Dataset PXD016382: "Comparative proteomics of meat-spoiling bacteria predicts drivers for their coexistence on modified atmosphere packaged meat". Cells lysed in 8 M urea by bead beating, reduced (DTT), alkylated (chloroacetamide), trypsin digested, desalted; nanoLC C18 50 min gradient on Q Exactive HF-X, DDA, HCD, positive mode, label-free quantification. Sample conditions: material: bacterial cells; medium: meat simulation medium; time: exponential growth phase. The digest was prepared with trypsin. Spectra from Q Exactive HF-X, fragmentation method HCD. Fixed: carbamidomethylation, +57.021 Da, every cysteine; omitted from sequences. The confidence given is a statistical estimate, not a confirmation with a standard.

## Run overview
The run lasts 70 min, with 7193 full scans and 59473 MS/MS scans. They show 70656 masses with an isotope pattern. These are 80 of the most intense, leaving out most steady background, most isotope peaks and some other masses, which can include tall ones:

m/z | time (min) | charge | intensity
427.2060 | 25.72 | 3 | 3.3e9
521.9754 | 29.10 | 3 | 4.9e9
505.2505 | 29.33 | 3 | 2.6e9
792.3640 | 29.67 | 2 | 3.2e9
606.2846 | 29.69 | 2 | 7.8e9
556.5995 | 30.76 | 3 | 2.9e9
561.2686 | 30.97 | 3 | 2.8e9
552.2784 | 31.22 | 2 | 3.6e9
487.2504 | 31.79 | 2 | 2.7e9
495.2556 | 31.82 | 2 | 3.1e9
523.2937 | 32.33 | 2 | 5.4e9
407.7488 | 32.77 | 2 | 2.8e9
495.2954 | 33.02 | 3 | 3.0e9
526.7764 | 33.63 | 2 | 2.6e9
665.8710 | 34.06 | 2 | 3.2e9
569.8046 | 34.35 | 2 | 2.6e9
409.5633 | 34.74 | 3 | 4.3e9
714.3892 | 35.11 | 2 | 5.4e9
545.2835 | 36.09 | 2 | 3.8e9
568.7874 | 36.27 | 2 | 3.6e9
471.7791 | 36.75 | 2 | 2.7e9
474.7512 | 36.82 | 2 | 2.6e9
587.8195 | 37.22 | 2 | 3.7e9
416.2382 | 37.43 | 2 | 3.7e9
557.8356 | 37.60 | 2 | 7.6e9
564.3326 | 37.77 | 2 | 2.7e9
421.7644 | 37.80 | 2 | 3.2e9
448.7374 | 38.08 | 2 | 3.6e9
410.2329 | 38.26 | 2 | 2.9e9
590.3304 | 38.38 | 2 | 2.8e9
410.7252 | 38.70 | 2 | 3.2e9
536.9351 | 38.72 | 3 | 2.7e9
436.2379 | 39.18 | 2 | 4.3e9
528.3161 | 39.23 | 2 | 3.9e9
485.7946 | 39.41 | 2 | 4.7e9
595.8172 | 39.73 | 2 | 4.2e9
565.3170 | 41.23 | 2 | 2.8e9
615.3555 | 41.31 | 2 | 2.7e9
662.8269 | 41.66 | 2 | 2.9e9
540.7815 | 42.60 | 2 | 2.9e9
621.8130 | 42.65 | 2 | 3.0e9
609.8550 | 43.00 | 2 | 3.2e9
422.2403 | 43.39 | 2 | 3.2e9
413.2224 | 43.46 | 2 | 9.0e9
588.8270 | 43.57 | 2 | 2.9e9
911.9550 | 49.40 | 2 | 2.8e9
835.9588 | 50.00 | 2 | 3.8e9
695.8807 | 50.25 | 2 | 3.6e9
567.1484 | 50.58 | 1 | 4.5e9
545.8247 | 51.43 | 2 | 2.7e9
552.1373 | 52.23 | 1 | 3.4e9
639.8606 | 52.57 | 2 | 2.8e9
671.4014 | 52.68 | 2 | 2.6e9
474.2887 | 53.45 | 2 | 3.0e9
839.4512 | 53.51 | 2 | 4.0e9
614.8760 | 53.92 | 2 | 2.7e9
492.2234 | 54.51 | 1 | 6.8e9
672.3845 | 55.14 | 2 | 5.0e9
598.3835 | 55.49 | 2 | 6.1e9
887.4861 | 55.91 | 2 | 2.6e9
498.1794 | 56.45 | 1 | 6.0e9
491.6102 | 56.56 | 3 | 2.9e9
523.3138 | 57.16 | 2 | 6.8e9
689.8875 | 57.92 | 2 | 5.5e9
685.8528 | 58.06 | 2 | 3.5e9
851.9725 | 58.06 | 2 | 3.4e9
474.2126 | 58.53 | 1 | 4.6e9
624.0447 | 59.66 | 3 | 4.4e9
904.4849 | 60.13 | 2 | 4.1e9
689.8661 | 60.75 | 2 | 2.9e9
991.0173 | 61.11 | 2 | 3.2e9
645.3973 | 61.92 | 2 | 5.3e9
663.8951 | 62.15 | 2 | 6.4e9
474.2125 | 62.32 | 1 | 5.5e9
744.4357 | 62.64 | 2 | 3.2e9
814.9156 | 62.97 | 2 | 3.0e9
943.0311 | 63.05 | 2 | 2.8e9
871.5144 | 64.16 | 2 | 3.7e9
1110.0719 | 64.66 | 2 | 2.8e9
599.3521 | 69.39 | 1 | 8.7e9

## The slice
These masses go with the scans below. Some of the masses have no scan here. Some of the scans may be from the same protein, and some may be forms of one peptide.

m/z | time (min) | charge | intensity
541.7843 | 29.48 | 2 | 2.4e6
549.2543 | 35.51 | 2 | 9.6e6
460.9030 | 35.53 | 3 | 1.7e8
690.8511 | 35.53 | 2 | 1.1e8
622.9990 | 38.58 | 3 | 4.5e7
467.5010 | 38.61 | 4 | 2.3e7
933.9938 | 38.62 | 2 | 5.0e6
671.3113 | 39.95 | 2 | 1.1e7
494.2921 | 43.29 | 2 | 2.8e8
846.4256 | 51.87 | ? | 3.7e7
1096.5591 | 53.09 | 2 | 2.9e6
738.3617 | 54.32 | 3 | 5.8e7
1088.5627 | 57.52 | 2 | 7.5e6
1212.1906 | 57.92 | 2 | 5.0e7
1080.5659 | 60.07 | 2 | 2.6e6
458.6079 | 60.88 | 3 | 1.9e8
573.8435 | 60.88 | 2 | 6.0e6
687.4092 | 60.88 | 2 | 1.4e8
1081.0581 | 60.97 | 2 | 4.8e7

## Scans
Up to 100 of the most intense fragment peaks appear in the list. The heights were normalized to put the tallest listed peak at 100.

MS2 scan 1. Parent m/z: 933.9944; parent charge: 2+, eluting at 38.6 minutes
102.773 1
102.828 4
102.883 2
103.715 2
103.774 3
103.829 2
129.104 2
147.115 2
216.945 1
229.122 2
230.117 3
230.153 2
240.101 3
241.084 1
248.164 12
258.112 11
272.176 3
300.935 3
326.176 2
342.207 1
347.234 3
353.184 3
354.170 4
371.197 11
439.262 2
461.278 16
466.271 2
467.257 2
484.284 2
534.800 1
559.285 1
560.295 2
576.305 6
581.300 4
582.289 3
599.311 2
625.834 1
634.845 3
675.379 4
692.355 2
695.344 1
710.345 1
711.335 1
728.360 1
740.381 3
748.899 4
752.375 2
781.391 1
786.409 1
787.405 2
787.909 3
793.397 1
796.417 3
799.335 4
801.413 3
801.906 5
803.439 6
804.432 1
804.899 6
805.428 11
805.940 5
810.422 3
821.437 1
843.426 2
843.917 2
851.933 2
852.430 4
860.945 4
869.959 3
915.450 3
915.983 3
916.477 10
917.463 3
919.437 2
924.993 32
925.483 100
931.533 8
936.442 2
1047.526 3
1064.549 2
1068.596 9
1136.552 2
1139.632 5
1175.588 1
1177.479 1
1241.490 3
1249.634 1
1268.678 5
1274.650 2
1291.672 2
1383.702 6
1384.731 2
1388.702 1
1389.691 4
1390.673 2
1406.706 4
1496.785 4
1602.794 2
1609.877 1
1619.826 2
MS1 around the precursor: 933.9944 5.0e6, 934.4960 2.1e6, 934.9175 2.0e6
Interpretation: QEILDEAHKQVDNVTK [confident, 99%]
Ion assignments: 129.104 [y1-H2O+]; 147.115 [y1+]; 229.122 [internal LD]; 230.117 [a2+]; 230.153 [y2-H2O+]; 240.101 [b2-H2O+]; 241.084 [b2-NH3+]; 248.164 [y2+]; 258.112 [b2+]; 342.207 [internal ILD]; 347.234 [y3+]; 353.184 [b3-H2O+]; 354.170 [b3-NH3+]; 371.197 [b3+]; 461.278 [y4+]; 466.271 [y8++]; 467.257 [b4-NH3+]; 484.284 [b4+]; 534.800 [y9++]; 559.285 [y5-NH3+]; 576.305 [y5+]; 581.300 [b5-H2O+]; 582.289 [b5-NH3+]; 599.311 [b5+]; 625.834 [y11-H2O++]; 634.845 [y11++]; 675.379 [y6+]; 692.355 [y12++]; 695.344 [b12-NH3++]; 710.345 [b6-H2O+]; 711.335 [b6-NH3+]; 728.360 [b6+]; 740.381 [y13-NH3++]; 748.899 [y13++]; 752.375 [b13-NH3++]; 781.391 [b7-H2O+]; 786.409 [y7-NH3+]; 801.413 [b14-H2O++]; 801.906 [b14-NH3++]; 803.439 [y7+]; 810.422 [b14++]; 851.933 [b15-H2O++]; 852.430 [b15-NH3++]; 860.945 [b15++]; 869.959 [y15++]; 919.437 [b8-NH3+]; 924.993 [p-H2O++]; 925.483 [p-NH3++]; 931.533 [y8+]; 936.442 [b8+]; 1047.526 [b9-NH3+]; 1064.549 [b9+]; 1068.596 [y9+]; 1139.632 [y10+]; 1175.588 [b10-NH3+]; 1268.678 [y11+]; 1274.650 [b11-NH3+]; 1291.672 [b11+]; 1383.702 [y12+]; 1388.702 [b12-H2O+]; 1389.691 [b12-NH3+]; 1406.706 [b12+]; 1496.785 [y13+]; 1602.794 [b14-NH3+]; 1609.877 [y14+]; 1619.826 [b14+]

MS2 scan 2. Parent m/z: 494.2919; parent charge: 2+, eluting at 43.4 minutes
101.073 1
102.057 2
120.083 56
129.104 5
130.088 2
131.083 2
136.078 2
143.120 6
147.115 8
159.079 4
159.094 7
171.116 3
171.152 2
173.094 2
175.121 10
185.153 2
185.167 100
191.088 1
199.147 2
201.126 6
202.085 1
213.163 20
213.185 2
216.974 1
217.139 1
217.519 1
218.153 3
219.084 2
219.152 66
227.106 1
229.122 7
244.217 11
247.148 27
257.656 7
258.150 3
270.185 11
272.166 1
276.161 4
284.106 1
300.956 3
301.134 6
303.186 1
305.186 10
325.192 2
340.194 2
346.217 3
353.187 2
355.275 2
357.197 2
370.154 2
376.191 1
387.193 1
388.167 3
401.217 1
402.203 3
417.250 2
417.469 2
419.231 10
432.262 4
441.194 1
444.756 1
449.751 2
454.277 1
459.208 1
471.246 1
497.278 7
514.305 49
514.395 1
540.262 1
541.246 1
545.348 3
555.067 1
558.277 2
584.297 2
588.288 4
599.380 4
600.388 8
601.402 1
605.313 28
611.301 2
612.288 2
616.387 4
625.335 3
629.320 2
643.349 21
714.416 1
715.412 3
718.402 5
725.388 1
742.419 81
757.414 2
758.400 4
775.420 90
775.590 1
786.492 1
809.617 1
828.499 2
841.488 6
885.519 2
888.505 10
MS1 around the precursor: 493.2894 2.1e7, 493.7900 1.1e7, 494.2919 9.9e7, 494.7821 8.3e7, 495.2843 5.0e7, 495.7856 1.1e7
Interpretation: VIGIWNSAK [confident, 99%]
Ion assignments: 129.104 [y1-H2O+]; 130.088 [y1-NH3+]; 147.115 [y1+]; 159.094 [immonium W]; 185.167 [a2+]; 201.126 [y2-NH3+]; 213.163 [b2+]; 218.153 [y2+]; 270.185 [b3+]; 305.186 [y3+]; 357.197 [internal GIW]; 370.154 [internal WNS-H2O]; 388.167 [internal WNS]; 401.217 [y4-H2O+]; 402.203 [y4-NH3+]; 419.231 [y4+]; 444.756 [y8++]; 459.208 [internal WNSA]; 588.288 [y5-NH3+]; 605.313 [y5+]; 718.402 [y6+]; 757.414 [y7-H2O+]; 758.400 [y7-NH3+]; 775.420 [y7+]; 888.505 [y8+]
Another precursor seems to contribute: FVVEPLER (2+, m/z 494.78): 175.121 [y1+]; 247.148 [b2+]; 346.217 [b3+]; 417.250 [y3+]; 514.305 [y4+]; 643.349 [y5+]; 742.419 [y6+]; 841.488 [y7+]

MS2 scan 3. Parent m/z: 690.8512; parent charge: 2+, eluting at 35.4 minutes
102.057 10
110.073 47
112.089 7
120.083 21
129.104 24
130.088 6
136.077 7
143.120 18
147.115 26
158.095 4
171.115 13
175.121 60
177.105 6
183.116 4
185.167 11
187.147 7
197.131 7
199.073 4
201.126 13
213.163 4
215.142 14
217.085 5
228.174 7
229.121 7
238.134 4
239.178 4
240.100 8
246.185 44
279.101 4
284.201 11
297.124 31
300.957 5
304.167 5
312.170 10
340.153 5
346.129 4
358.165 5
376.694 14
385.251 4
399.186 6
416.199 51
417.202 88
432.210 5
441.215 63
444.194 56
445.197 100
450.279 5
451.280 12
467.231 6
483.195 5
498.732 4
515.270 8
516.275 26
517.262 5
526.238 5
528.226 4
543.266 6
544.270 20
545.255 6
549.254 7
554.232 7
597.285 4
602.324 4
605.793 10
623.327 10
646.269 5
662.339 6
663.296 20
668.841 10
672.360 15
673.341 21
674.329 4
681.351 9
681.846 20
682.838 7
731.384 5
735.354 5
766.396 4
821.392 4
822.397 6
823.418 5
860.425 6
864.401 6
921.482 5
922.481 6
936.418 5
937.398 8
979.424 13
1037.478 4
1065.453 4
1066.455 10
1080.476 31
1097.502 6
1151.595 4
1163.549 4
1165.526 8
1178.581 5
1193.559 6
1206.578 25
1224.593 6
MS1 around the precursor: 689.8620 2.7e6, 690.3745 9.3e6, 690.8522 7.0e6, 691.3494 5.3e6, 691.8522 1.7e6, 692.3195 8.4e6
Interpretation: GLITDEERYER [confident, 99%]
Ion assignments: 102.057 [immonium E]; 112.089 [immonium R-NH3]; 136.077 [immonium Y]; 143.120 [a2+]; 158.095 [y1-NH3+]; 171.115 [b2+]; 175.121 [y1+]; 284.201 [b3+]; 304.167 [y2+]; 346.129 [internal TDE]; 376.694 [y5++]; 385.251 [b4+]; 432.210 [y6-H2O++]; 441.215 [y6++]; 467.231 [y3+]; 498.732 [y7++]; 549.254 [y8++]; 597.285 [y9-NH3++]; 605.793 [y9++]; 662.339 [y10++]; 681.846 [p-H2O++]; 735.354 [y5-NH3+]; 864.401 [y6-NH3+]; 979.424 [y7-NH3+]; 1080.476 [y8-NH3+]; 1097.502 [y8+]; 1178.581 [a10+]; 1193.559 [y9-NH3+]; 1206.578 [b10+]

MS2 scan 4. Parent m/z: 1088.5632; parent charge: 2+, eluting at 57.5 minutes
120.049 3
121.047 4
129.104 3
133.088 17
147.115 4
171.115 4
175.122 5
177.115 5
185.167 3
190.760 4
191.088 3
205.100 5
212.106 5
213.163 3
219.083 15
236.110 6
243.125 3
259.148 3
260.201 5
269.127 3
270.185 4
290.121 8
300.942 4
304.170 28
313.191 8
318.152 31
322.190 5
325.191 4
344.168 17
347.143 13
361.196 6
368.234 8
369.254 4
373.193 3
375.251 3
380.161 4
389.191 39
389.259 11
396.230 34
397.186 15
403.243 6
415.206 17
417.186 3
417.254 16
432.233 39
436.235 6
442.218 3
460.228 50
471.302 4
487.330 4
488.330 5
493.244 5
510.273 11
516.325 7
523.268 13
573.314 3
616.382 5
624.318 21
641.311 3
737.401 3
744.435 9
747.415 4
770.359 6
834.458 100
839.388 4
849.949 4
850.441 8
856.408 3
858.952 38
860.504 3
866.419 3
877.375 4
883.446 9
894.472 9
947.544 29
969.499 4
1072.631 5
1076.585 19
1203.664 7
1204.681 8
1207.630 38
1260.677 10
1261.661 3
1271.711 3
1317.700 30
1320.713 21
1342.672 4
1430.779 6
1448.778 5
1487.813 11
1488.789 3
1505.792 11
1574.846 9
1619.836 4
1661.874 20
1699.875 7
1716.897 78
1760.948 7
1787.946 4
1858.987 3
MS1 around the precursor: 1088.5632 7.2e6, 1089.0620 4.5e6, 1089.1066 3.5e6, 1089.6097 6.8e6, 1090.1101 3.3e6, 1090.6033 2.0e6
Interpretation: GLM[Oxidation]AAPNGQIMELPITSNFR [confident, 99%]
Ion assignments: 171.115 [b2+]; 175.122 [y1+]; 191.088 [internal M[Oxidation]A-CO]; 212.106 [internal PN]; 219.083 [internal M[Oxidation]A]; 269.127 [internal PNG]; 290.121 [internal M[Oxidation]AA]; 318.152 [b3+]; 322.190 [y2+]; 325.191 [b4-CH4SO+]; 361.196 [a4+]; 373.193 [internal QIM]; 389.191 [b4+]; 396.230 [b5-CH4SO+]; 397.186 [internal PNGQ]; 432.233 [a5+]; 436.235 [y3+]; 442.218 [b5-H2O+]; 460.228 [b5+]; 510.273 [internal PNGQI]; 523.268 [y4+]; 624.318 [y5+]; 737.401 [y6+]; 834.458 [y7+]; 839.388 [b9-NH3+]; 849.949 [y15-H2O++]; 850.441 [y15-NH3++]; 856.408 [b9+]; 858.952 [y15++]; 894.472 [y16++]; 947.544 [y8+]; 969.499 [b10+]; 1076.585 [y9+]; 1207.630 [y10+]; 1320.713 [y11+]; 1342.672 [b13+]; 1430.779 [y12-H2O+]; 1448.778 [y12+]; 1505.792 [y13+]; 1619.836 [y14+]; 1699.875 [y15-NH3+]; 1716.897 [y15+]; 1787.946 [y16+]; 1858.987 [y17+]
Another precursor seems to contribute: FGVIVSSGIGGMNTIQEQVIK (2+, m/z 1089.10): 147.115 [y1+]; 205.100 [b2+]; 260.201 [y2+]; 304.170 [b3+]; 417.254 [b4+]; 487.330 [y4+]; 516.325 [b5+]; 744.435 [y6+]; 747.415 [b8+]; 860.504 [b9+]; 1203.664 [y10+]; 1260.677 [y11+]; 1317.700 [y12+]; 1487.813 [y14+]; 1574.846 [y15+]; 1661.874 [y16+]; 1760.948 [y17+]

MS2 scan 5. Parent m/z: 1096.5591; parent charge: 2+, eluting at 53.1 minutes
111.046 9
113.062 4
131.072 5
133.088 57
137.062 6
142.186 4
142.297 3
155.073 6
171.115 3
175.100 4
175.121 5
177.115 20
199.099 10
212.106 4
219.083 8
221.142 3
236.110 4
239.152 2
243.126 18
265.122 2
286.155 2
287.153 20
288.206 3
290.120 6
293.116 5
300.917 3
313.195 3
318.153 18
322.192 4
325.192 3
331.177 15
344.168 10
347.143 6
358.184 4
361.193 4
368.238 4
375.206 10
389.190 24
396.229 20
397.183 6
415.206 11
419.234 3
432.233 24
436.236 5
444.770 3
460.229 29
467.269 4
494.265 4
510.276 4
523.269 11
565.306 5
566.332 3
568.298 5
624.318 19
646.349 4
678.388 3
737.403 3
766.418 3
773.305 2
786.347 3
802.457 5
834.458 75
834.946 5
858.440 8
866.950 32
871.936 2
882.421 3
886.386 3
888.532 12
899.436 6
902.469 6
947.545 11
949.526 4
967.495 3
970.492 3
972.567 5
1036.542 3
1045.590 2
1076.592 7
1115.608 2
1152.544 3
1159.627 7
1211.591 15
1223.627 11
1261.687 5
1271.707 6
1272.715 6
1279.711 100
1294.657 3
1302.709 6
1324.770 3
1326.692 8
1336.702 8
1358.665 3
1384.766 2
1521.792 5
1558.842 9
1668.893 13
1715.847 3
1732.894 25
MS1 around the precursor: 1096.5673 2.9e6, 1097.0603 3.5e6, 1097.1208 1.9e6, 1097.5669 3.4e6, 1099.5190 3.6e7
Relative to scan 4, this peptide measures about 15.99 Da heavier. Shared peaks include scan 4's y2+, y3+, y4+, y5+, y6+, y7+, y8+ and y9+. Moved by the same mass: scan 4's b13+ to 1358.665, y10+ to 1223.627, y11+ to 1336.702, y13+ to 1521.792, y15+ to 1732.894.
Interpretation: GLM[Oxidation]AAPNGQIM[Oxidation]ELPITSNFR [confident, 99%]
Ion assignments: 171.115 [b2+]; 175.121 [y1+]; 290.120 [internal M[Oxidation]AA]; 318.153 [b3+]; 322.192 [y2+]; 325.192 [b4-CH4SO+]; 361.193 [a4+]; 389.190 [b4+]; 396.229 [b5-CH4SO+]; 432.233 [a5+]; 436.236 [y3+]; 460.229 [b5+]; 510.276 [internal PNGQI]; 523.269 [y4+]; 624.318 [y5+]; 737.403 [y6+]; 834.458 [y7+]; 834.946 [y15-CH4SO++]; 858.440 [y15-NH3++]; 866.950 [y15++]; 902.469 [y16++]; 947.545 [y8+]; 1076.592 [y9+]; 1159.627 [y10-CH4SO+]; 1223.627 [y10+]; 1272.715 [y11-CH4SO+]; 1294.657 [b13-CH4SO+]; 1336.702 [y11+]; 1358.665 [b13+]; 1521.792 [y13+]; 1668.893 [y15-CH4SO+]; 1732.894 [y15+]

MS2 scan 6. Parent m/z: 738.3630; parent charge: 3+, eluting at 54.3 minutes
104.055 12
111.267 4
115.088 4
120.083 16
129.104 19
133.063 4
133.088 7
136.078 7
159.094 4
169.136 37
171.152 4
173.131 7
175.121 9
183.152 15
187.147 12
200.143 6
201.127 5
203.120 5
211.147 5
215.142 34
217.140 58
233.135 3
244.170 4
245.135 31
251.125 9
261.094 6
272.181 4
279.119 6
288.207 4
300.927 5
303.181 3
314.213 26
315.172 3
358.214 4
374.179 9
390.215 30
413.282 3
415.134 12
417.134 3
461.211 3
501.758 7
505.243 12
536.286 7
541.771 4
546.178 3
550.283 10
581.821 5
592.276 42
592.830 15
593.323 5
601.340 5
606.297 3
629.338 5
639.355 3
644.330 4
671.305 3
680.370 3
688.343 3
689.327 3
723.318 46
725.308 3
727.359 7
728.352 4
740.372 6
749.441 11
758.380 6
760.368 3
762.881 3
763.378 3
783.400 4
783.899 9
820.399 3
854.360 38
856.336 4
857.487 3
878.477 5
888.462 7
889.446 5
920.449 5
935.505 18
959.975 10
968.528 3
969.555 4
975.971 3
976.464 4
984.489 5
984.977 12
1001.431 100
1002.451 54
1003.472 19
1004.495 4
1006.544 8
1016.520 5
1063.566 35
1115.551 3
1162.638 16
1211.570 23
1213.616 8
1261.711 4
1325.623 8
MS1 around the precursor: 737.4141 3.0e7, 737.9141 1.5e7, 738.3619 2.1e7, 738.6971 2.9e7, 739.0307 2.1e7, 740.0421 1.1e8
Interpretation: LMESLDAKNPIFMMSDSGAR [confident, 99%]
Ion assignments: 104.055 [immonium M]; 120.083 [immonium F]; 173.131 [internal SL-CO]; 175.121 [y1+]; 183.152 [internal PI-CO]; 200.143 [internal AK]; 201.127 [internal SL]; 211.147 [internal PI]; 217.140 [a2+]; 245.135 [b2+]; 251.125 [internal FM-CO]; 261.094 [internal ME]; 279.119 [internal FM]; 303.181 [y3+]; 315.172 [internal DAK]; 358.214 [internal PIF]; 374.179 [b3+]; 390.215 [y4+]; 461.211 [b4+]; 501.758 [b9++]; 505.243 [y5+]; 541.771 [b10-NH3++]; 550.283 [b10++]; 592.276 [y6+]; 689.327 [b6+]; 723.318 [y7+]; 727.359 [y13++]; 760.368 [b7+]; 762.881 [y14++]; 763.378 [y14++ iso1]; 820.399 [y15++]; 854.360 [y8+]; 888.462 [b8+]; 920.449 [y17++]; 975.971 [y18-H2O++]; 976.464 [y18-NH3++]; 984.489 [b9-H2O+]; 984.977 [y18++]; 1001.431 [y9+]; 1211.570 [y11+]; 1325.623 [y12+]

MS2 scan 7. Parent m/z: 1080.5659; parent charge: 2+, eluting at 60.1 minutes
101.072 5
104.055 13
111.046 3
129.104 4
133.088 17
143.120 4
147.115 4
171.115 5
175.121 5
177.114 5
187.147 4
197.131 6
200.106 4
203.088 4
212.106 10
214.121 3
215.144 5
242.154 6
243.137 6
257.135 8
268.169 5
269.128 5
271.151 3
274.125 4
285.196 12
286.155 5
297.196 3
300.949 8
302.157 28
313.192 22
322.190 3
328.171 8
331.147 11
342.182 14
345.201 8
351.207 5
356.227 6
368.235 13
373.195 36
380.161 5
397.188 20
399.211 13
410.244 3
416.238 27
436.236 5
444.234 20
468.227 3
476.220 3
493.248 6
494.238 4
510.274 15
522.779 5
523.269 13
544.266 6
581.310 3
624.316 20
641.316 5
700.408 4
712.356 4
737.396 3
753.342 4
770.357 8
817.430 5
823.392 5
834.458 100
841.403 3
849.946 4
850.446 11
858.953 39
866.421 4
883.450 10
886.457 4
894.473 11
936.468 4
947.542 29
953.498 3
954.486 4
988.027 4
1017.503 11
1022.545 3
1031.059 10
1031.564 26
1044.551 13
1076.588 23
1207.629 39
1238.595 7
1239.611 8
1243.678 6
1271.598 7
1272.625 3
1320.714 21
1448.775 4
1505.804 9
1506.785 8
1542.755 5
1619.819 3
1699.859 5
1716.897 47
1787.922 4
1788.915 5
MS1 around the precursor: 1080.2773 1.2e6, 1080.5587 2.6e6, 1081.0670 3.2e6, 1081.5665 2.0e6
Against scan 4, this peptide measures about 15.99 Da lighter. Shared peaks include scan 4's y10+, y11+, y12+, y13+, y15+, y15++, y16+ and y16++. Shifted by that mass: that scan's b3+ to 302.157, b4+ to 373.195, b5+ to 444.234, b10+ to 953.498.
Interpretation: GLMAAPNGQIMELPITSNFR [confident, 99%]
Ion assignments: 101.072 [immonium Q]; 104.055 [immonium M]; 143.120 [a2+]; 171.115 [b2+]; 175.121 [y1+]; 187.147 [internal IT-CO]; 197.131 [internal IT-H2O]; 203.088 [internal MA]; 212.106 [internal PN]; 215.144 [internal IT]; 242.154 [internal QI]; 243.137 [internal EL]; 269.128 [internal PNG]; 274.125 [internal MAA]; 302.157 [b3+]; 322.190 [y2+]; 345.201 [a4+]; 373.195 [b4+]; 397.188 [internal PNGQ]; 416.238 [a5+]; 436.236 [y3+]; 444.234 [b5+]; 510.274 [internal PNGQI]; 523.269 [y4+]; 624.316 [y5+]; 641.316 [internal PNGQIM]; 712.356 [b8+]; 737.396 [y6+]; 817.430 [y7-NH3+]; 823.392 [b9-NH3+]; 834.458 [y7+]; 849.946 [y15-H2O++]; 850.446 [y15-NH3++]; 858.953 [y15++]; 894.473 [y16++]; 936.468 [b10-NH3+]; 947.542 [y8+]; 953.498 [b10+]; 1076.588 [y9+]; 1207.629 [y10+]; 1320.714 [y11+]; 1448.775 [y12+]; 1505.804 [y13+]; 1699.859 [y15-NH3+]; 1716.897 [y15+]; 1787.922 [y16+]; 1788.915 [y16+ iso1]

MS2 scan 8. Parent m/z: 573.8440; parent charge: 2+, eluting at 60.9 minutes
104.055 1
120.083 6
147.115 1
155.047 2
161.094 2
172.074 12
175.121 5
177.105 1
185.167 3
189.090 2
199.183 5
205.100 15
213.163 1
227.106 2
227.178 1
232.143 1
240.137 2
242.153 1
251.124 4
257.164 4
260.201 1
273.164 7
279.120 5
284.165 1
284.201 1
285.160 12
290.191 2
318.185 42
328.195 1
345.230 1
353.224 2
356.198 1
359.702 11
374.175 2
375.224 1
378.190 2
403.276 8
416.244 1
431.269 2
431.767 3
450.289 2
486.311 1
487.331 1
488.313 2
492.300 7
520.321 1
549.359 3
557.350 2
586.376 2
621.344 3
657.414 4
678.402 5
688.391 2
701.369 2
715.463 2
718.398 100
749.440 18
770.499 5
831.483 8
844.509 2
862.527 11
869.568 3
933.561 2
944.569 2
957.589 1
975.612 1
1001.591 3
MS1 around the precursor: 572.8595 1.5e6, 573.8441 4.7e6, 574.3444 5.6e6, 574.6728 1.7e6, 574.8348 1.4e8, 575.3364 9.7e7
Interpretation: GNIIAEVFKR [confident, 99%]
Ion assignments: 120.083 [immonium F]; 155.047 [b2-NH3+]; 172.074 [b2+]; 175.121 [y1+]; 257.164 [a3+]; 285.160 [b3+]; 375.224 [y6++]; 431.767 [y7++]; 450.289 [y3+]; 488.313 [y8++]; 549.359 [y4+]; 678.402 [y5+]; 749.440 [y6+]; 844.509 [y7-H2O+]; 862.527 [y7+]; 975.612 [y8+]

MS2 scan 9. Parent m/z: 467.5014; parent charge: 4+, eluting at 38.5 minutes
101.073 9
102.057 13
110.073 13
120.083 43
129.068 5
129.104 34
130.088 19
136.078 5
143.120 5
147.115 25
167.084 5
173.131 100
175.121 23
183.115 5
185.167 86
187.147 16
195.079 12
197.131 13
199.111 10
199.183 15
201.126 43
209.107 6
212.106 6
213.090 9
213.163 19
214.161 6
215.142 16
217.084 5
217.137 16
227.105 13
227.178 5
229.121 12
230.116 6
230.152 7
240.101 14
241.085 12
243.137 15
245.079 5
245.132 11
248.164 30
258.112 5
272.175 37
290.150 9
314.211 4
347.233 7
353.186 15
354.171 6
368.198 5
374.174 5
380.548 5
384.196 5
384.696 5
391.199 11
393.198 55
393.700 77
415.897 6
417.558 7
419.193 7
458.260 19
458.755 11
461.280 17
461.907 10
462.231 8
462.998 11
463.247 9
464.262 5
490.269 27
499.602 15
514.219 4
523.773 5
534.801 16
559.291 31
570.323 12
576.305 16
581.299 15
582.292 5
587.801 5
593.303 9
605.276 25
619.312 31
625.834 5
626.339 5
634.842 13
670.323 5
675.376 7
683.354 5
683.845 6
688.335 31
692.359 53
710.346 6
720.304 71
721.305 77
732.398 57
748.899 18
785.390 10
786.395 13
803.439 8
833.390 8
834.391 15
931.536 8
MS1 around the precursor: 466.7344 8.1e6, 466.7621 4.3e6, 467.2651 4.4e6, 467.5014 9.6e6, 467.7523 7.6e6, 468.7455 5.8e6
The same neutral mass as scan 1, in a different charge state and at about the same time. Shared peaks include scan 1's y5+, y6+, y7+, y8+, y9++, y11++, y12++ and y13++.
Interpretation: QEILDEAHKQVDNVTK [confident, 99%]
Ion assignments: 101.073 [a1+]; 102.057 [immonium E]; 110.073 [immonium H]; 129.104 [y1-H2O+]; 130.088 [y1-NH3+]; 147.115 [y1+]; 230.116 [a2+]; 230.152 [y2-H2O+]; 240.101 [b2-H2O+]; 241.085 [b2-NH3+]; 248.164 [y2+]; 258.112 [b2+]; 347.233 [y3+]; 353.186 [b3-H2O+]; 354.171 [b3-NH3+]; 380.548 [y10+++]; 461.280 [y4+]; 461.907 [y12+++]; 462.998 [p-H2O++++]; 463.247 [p-NH3++++]; 499.602 [y13+++]; 523.773 [b9-H2O++]; 534.801 [y9++]; 570.323 [y10++]; 576.305 [y5+]; 581.299 [b5-H2O+]; 587.801 [b10-H2O++]; 625.834 [y11-H2O++]; 626.339 [y11-H2O++ iso1]; 634.842 [y11++]; 675.376 [y6+]; 683.354 [y12-H2O++]; 683.845 [y12-NH3++]; 692.359 [y12++]; 710.346 [b6-H2O+]; 748.899 [y13++]; 803.439 [y7+]; 931.536 [y8+]
Another precursor seems to contribute: VIDWEDR (2+, m/z 466.73): 175.121 [y1+]; 213.163 [b2+]; 290.150 [y2+]; 419.193 [y3+]; 605.276 [y4+]; 720.304 [y5+]; 833.390 [y6+]

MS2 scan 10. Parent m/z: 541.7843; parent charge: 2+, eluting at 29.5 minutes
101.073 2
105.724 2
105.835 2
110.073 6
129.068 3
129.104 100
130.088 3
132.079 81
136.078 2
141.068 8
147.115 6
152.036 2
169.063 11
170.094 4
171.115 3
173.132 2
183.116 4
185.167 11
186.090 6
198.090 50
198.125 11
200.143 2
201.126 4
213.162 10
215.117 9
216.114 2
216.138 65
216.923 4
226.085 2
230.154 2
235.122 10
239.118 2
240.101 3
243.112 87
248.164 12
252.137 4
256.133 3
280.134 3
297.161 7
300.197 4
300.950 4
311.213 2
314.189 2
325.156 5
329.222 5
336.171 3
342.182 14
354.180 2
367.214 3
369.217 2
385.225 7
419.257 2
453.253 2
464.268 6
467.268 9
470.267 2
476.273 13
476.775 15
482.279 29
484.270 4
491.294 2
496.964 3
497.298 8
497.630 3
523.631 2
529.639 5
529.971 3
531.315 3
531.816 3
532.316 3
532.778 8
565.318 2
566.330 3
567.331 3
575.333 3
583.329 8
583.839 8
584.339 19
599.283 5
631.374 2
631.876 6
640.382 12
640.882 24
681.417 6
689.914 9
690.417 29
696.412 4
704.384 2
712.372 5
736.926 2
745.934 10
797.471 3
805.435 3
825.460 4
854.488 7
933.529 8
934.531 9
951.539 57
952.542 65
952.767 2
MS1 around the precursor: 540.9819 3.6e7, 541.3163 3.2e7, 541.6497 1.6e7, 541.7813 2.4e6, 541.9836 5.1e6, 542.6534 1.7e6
Compared with scan 1, the neutral mass is about 784.42 Da lighter. Shared peaks include scan 1's y1+. Moved by the same mass: scan 1's y12+ to 599.283 (y5+ here), y13+ to 712.372 (y6+ here), y14+ to 825.460 (y7+ here).
Interpretation: QEILDEAHK [probable, 90%]
Ion assignments: 101.073 [a1+]; 110.073 [immonium H]; 129.104 [y1-H2O+]; 130.088 [y1-NH3+]; 147.115 [y1+]; 240.101 [b2-H2O+]; 532.778 [p-H2O++]; 599.283 [y5+]; 712.372 [y6+]; 825.460 [y7+]

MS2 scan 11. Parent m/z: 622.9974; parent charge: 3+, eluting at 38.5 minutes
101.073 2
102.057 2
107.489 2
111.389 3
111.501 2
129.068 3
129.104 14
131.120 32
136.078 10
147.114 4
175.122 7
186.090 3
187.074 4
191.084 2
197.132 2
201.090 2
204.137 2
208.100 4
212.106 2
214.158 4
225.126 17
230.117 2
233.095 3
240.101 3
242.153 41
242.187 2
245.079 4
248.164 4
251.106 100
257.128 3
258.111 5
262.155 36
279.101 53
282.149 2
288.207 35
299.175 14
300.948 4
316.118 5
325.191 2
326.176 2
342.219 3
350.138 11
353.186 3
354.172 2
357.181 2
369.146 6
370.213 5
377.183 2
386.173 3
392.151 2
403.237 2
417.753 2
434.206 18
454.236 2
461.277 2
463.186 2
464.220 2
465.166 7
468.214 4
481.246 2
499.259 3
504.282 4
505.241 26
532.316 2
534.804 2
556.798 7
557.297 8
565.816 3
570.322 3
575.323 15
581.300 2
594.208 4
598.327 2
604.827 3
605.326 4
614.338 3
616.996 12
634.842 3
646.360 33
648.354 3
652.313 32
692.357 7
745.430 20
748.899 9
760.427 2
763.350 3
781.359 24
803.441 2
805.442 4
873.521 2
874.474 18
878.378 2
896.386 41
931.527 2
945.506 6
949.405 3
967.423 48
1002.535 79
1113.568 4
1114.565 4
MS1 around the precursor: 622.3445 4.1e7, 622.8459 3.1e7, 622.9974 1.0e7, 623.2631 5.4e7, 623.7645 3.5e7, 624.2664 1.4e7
The same neutral mass as scan 1, at another charge and at about the same time. The peaks in common include scan 1's y2+, y4+, y7+, y8+, y9++, y11++, y12++ and y13++.
Interpretation: QEILDEAHKQVDNVTK [probable, 90%]
Ion assignments: 101.073 [a1+]; 102.057 [immonium E]; 129.104 [y1-H2O+]; 147.114 [y1+]; 230.117 [a2+]; 240.101 [b2-H2O+]; 248.164 [y2+]; 258.111 [b2+]; 353.186 [b3-H2O+]; 354.172 [b3-NH3+]; 461.277 [y4+]; 534.804 [y9++]; 570.322 [y10++]; 581.300 [b5-H2O+]; 616.996 [p-H2O+++]; 634.842 [y11++]; 692.357 [y12++]; 748.899 [y13++]; 803.441 [y7+]; 805.442 [y14++]; 931.527 [y8+]
Another precursor seems to contribute: LQGAEVAATDLR (2+, m/z 622.35): 175.122 [y1+]; 242.153 [b2+]; 288.207 [y2+]; 299.175 [b3+]; 370.213 [b4+]; 403.237 [y3+]; 499.259 [b5+]; 504.282 [y4+]; 575.323 [y5+]; 598.327 [b6+]; 646.360 [y6+]; 745.430 [y7+]; 874.474 [y8+]; 945.506 [y9+]; 1002.535 [y10+]

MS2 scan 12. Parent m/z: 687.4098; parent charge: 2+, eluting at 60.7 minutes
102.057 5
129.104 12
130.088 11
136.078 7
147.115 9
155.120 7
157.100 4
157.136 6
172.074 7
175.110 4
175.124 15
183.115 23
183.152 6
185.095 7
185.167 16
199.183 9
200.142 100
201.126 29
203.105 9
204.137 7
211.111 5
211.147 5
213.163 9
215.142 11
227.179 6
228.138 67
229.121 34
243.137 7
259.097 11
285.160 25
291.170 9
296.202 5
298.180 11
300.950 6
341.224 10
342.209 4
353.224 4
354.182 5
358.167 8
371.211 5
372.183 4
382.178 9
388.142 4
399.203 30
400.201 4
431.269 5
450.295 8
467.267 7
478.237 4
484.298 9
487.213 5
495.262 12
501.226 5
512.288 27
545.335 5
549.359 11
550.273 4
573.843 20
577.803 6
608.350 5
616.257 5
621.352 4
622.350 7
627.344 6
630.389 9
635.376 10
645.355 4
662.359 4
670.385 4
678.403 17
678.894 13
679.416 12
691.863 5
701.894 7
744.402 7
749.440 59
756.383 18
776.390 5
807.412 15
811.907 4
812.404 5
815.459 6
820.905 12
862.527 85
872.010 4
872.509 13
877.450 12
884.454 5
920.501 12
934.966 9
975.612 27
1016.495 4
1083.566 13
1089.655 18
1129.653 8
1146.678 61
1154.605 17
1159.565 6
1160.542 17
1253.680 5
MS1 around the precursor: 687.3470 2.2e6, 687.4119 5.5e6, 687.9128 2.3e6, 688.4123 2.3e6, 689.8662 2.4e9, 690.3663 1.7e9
Compared with scan 8, this peptide measures about 227.13 Da heavier. The two peak together, so the shorter may have broken off the longer in the ion source. Shared peaks include scan 8's y1+, y4+, y5+, y6+, y7+ and y8+. Moved by the same mass, divided by the ion's charge: scan 8's b2+ to 399.203 (b4+ here), b3+ to 512.288 (b5+ here), y7++ to 545.335 (y9++ here).
Interpretation: NLGNIIAEVFKR [confident, 99%]
Ion assignments: 102.057 [immonium E]; 172.074 [internal GN]; 175.124 [y1+]; 199.183 [internal II-CO]; 200.142 [a2+]; 201.126 [internal EV-CO]; 211.111 [b2-NH3+]; 227.179 [internal II]; 228.138 [b2+]; 229.121 [internal EV]; 285.160 [b3+]; 341.224 [internal NII]; 371.211 [a4+]; 382.178 [b4-NH3+]; 399.203 [b4+]; 484.298 [a5+]; 495.262 [b5-NH3+]; 512.288 [b5+]; 545.335 [y9++]; 549.359 [y4+]; 573.843 [y10++]; 608.350 [b6-NH3+]; 630.389 [y11++]; 678.403 [y5+]; 678.894 [p-NH3++]; 749.440 [y6+]; 862.527 [y7+]; 975.612 [y8+]; 1089.655 [y9+]; 1129.653 [y10-NH3+]; 1146.678 [y10+]

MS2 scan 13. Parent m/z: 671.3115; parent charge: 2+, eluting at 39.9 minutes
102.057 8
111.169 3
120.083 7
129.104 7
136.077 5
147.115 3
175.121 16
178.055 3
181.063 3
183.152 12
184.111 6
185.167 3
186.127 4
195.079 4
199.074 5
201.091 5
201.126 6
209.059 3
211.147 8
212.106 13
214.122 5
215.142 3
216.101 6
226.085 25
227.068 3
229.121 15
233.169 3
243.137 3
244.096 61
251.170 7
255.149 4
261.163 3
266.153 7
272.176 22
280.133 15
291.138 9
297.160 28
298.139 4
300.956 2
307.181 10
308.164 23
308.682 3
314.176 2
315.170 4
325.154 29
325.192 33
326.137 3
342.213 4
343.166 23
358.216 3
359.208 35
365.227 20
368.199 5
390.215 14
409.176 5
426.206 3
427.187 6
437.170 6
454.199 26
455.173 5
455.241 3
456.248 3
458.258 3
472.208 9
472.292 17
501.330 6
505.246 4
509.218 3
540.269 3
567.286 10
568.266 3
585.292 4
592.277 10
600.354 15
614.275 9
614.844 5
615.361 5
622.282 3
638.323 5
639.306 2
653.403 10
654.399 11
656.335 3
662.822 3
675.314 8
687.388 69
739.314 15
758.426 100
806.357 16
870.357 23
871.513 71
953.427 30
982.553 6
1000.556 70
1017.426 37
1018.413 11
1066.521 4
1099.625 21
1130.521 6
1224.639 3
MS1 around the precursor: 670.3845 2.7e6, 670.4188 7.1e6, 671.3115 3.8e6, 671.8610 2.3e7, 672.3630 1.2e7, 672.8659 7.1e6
Compared with scan 6, the neutral mass is about 871.46 Da lighter. Shared peaks include scan 6's y1+, y4+, y5+ and y6+.
Interpretation: NPIFMM[Oxidation]SDSGAR [confident, 99%]
Ion assignments: 120.083 [immonium F]; 175.121 [y1+]; 184.111 [a2+]; 195.079 [b2-NH3+]; 212.106 [b2+]; 307.181 [b3-H2O+]; 308.164 [b3-NH3+]; 325.192 [b3+]; 390.215 [y4+]; 505.246 [y5+]; 509.218 [y9++]; 585.292 [b5-H2O+]; 592.277 [y6+]; 639.306 [p-CH4SO++]; 675.314 [y7-CH4SO+]; 739.314 [y7+]; 806.357 [y8-CH4SO+]; 870.357 [y8+]; 953.427 [y9-CH4SO+]; 1017.426 [y9+]; 1130.521 [y10+]
Another precursor seems to contribute: ENVELASQISPR (2+, m/z 671.86): 244.096 [b2+]; 272.176 [y2+]; 343.166 [b3+]; 359.208 [y3+]; 472.208 [b4+]; 472.292 [y4+]; 600.354 [y5+]; 656.335 [b6+]; 687.388 [y6+]; 758.426 [y7+]; 871.513 [y8+]; 1000.556 [y9+]; 1099.625 [y10+]

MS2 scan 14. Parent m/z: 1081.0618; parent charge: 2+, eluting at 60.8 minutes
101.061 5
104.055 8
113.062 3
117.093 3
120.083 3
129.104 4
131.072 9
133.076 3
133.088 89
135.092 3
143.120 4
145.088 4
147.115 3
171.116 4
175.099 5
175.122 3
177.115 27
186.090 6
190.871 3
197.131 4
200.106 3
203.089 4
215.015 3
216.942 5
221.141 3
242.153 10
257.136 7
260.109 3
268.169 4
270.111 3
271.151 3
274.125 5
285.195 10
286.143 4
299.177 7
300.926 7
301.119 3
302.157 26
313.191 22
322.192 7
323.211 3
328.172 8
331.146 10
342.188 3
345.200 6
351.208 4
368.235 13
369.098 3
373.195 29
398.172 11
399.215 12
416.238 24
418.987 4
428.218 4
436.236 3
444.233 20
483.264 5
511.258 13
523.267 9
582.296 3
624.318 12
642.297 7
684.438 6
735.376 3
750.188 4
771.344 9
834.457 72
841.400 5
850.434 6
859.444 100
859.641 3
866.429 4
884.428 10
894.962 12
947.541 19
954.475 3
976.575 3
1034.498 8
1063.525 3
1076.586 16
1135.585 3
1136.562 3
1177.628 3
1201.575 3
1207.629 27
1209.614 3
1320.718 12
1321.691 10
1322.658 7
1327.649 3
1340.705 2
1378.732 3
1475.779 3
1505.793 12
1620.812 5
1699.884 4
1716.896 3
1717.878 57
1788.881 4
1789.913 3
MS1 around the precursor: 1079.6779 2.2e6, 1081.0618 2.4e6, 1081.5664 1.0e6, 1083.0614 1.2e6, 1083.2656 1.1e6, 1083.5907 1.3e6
Compared with scan 7, the neutral mass is about 0.99 Da heavier. Shared peaks include scan 7's y4+, y5+, y7+, y8+, y9+, y10+, y11+ and y13+. Shifted by that mass, divided by the ion's charge: that scan's b10+ to 954.475, y15+ to 1717.878, y15++ to 859.444, y16++ to 894.962.
Interpretation: GLMAAPN[Deamidated]GQIMELPITSNFR [confident, 99%]
Ion assignments: 104.055 [immonium M]; 120.083 [immonium F]; 143.120 [a2+]; 171.116 [b2+]; 175.122 [y1+]; 186.090 [internal GQ]; 203.089 [internal MA]; 242.153 [internal QI]; 270.111 [internal PN[Deamidated]G]; 274.125 [internal MAA]; 299.177 [internal GQI]; 301.119 [internal N[Deamidated]GQ]; 302.157 [b3+]; 322.192 [y2+]; 345.200 [a4+]; 373.195 [b4+]; 398.172 [internal PN[Deamidated]GQ]; 416.238 [a5+]; 436.236 [y3+]; 444.233 [b5+]; 511.258 [internal PN[Deamidated]GQI]; 523.267 [y4+]; 624.318 [y5+]; 642.297 [internal PN[Deamidated]GQIM]; 834.457 [y7+]; 841.400 [b9+]; 850.434 [y15-H2O++]; 859.444 [y15++]; 894.962 [y16++]; 947.541 [y8+]; 954.475 [b10+]; 1076.586 [y9+]; 1207.629 [y10+]; 1320.718 [y11+]; 1327.649 [b13+]; 1505.793 [y13+]; 1620.812 [y14+]; 1699.884 [y15-H2O+]; 1717.878 [y15+]

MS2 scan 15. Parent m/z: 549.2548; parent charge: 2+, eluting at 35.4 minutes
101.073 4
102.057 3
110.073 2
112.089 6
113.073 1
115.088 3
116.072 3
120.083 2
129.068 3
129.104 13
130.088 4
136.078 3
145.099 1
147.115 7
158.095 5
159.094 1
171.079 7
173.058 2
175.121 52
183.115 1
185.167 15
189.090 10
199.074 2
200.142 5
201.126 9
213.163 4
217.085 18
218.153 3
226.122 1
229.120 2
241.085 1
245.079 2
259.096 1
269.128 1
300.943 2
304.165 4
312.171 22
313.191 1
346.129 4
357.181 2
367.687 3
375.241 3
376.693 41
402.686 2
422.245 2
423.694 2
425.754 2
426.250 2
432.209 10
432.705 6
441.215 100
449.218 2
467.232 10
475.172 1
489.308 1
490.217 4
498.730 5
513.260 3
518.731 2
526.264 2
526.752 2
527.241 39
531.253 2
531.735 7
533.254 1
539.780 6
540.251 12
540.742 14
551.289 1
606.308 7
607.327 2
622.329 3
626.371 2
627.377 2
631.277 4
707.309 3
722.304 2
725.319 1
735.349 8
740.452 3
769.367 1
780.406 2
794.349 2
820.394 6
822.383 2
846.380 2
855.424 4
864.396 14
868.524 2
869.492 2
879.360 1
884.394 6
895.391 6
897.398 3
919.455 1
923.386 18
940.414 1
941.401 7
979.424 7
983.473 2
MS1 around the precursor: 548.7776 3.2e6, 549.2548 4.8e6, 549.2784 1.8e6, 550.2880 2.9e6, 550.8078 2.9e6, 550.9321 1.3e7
Compared with scan 3, this peptide measures about 283.19 Da lighter. The two peak together, so the shorter may have broken off the longer in the ion source. Shared peaks include scan 3's y1+, y2+, y3+, y5++, y6++ and y7++. Moved by the same mass: scan 3's b10+ to 923.386 (b7+ here).
Interpretation: TDEERYER [confident, 99%]
Ion assignments: 102.057 [immonium E]; 112.089 [immonium R-NH3]; 136.078 [immonium Y]; 158.095 [y1-NH3+]; 175.121 [y1+]; 189.090 [a2+]; 199.074 [b2-H2O+]; 217.085 [b2+]; 241.085 [internal EE-H2O]; 245.079 [internal DE]; 259.096 [internal EE]; 304.165 [y2+]; 312.171 [y4++]; 346.129 [b3+]; 367.687 [y5-H2O++]; 376.693 [y5++]; 432.209 [y6-H2O++]; 432.705 [y6-NH3++]; 441.215 [y6++]; 449.218 [y3-H2O+]; 467.232 [y3+]; 475.172 [b4+]; 490.217 [y7-NH3++]; 498.730 [y7++]; 540.251 [p-H2O++]; 540.742 [p-NH3++]; 606.308 [y4-NH3+]; 631.277 [b5+]; 735.349 [y5-NH3+]; 794.349 [b6+]; 864.396 [y6-NH3+]; 895.391 [a7+]; 923.386 [b7+]; 979.424 [y7-NH3+]

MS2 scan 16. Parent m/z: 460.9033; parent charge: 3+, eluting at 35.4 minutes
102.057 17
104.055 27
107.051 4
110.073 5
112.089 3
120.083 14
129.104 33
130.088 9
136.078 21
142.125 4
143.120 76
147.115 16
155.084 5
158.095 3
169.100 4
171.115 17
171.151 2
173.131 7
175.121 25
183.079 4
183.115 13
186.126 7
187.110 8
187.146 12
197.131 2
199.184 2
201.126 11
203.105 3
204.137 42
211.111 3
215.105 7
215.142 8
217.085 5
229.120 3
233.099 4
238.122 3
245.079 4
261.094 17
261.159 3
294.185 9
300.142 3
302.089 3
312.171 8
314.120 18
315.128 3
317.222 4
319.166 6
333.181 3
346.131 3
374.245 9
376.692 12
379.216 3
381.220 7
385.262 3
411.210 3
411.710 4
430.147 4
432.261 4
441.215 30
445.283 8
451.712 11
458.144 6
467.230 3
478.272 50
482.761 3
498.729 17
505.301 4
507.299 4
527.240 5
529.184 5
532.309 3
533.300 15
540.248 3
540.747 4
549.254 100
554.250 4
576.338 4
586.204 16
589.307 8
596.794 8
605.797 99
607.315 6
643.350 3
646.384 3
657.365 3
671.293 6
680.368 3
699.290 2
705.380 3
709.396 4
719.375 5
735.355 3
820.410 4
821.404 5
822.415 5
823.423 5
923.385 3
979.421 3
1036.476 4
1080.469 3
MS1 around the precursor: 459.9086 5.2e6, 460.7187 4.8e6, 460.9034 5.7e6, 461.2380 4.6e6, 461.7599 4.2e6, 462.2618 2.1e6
The same neutral mass as scan 3, in a different charge state and at about the same time. Recurring here: scan 3's b2+, y1+, y3+, y5++, y6++, y7++, y8++ and y9++.
Interpretation: GLITDEERYER [confident, 99%]
Ion assignments: 102.057 [immonium E]; 112.089 [immonium R-NH3]; 136.078 [immonium Y]; 143.120 [a2+]; 158.095 [y1-NH3+]; 171.115 [b2+]; 175.121 [y1+]; 187.146 [internal IT-CO]; 197.131 [internal IT-H2O]; 215.142 [internal IT]; 217.085 [internal TD]; 245.079 [internal DE]; 312.171 [y4++]; 346.131 [internal TDE]; 376.692 [y5++]; 441.215 [y6++]; 467.230 [y3+]; 498.729 [y7++]; 540.248 [y8-H2O++]; 549.254 [y8++]; 596.794 [y9-H2O++]; 605.797 [y9++]; 735.355 [y5-NH3+]; 979.421 [y7-NH3+]; 1080.469 [y8-NH3+]

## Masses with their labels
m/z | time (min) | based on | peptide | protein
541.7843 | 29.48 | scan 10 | QEILDEAHK | rpoC
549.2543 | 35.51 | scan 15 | TDEERYER | rpoC
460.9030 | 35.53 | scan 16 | GLITDEERYER | rpoC
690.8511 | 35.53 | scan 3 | GLITDEERYER | rpoC
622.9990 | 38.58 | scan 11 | QEILDEAHKQVDNVTK | rpoC
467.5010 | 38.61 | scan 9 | QEILDEAHKQVDNVTK | rpoC
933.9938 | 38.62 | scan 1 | QEILDEAHKQVDNVTK | rpoC
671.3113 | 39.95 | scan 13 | NPIFMM[Oxidation]SDSGAR | rpoC
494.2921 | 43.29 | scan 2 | VIGIWNSAK | rpoC
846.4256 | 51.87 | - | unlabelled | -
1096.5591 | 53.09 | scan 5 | GLM[Oxidation]AAPNGQIM[Oxidation]ELPITSNFR | rpoC
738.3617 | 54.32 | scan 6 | LMESLDAKNPIFMMSDSGAR | rpoC
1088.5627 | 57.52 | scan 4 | GLM[Oxidation]AAPNGQIMELPITSNFR | rpoC
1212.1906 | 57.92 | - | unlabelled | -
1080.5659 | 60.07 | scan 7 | GLMAAPNGQIMELPITSNFR | rpoC
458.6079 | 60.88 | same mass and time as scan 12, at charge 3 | NLGNIIAEVFKR | rpoC
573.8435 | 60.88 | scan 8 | GNIIAEVFKR | rpoC
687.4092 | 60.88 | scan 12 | NLGNIIAEVFKR | rpoC
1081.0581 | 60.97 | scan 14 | GLMAAPN[Deamidated]GQIMELPITSNFR | rpoC

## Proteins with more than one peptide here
- Scans 1, 2, 3, 4, 5, 6, 7, 8, 9, 10, 11, 12, 13, 14, 15 and 16: 10 peptides of DNA-directed RNA polymerase subunit beta' (rpoC, A0A2R7ZTM7). These scans cover residues 619-630, 670-685, 690-709, 716-735 and 749-768 of its 1209 residues.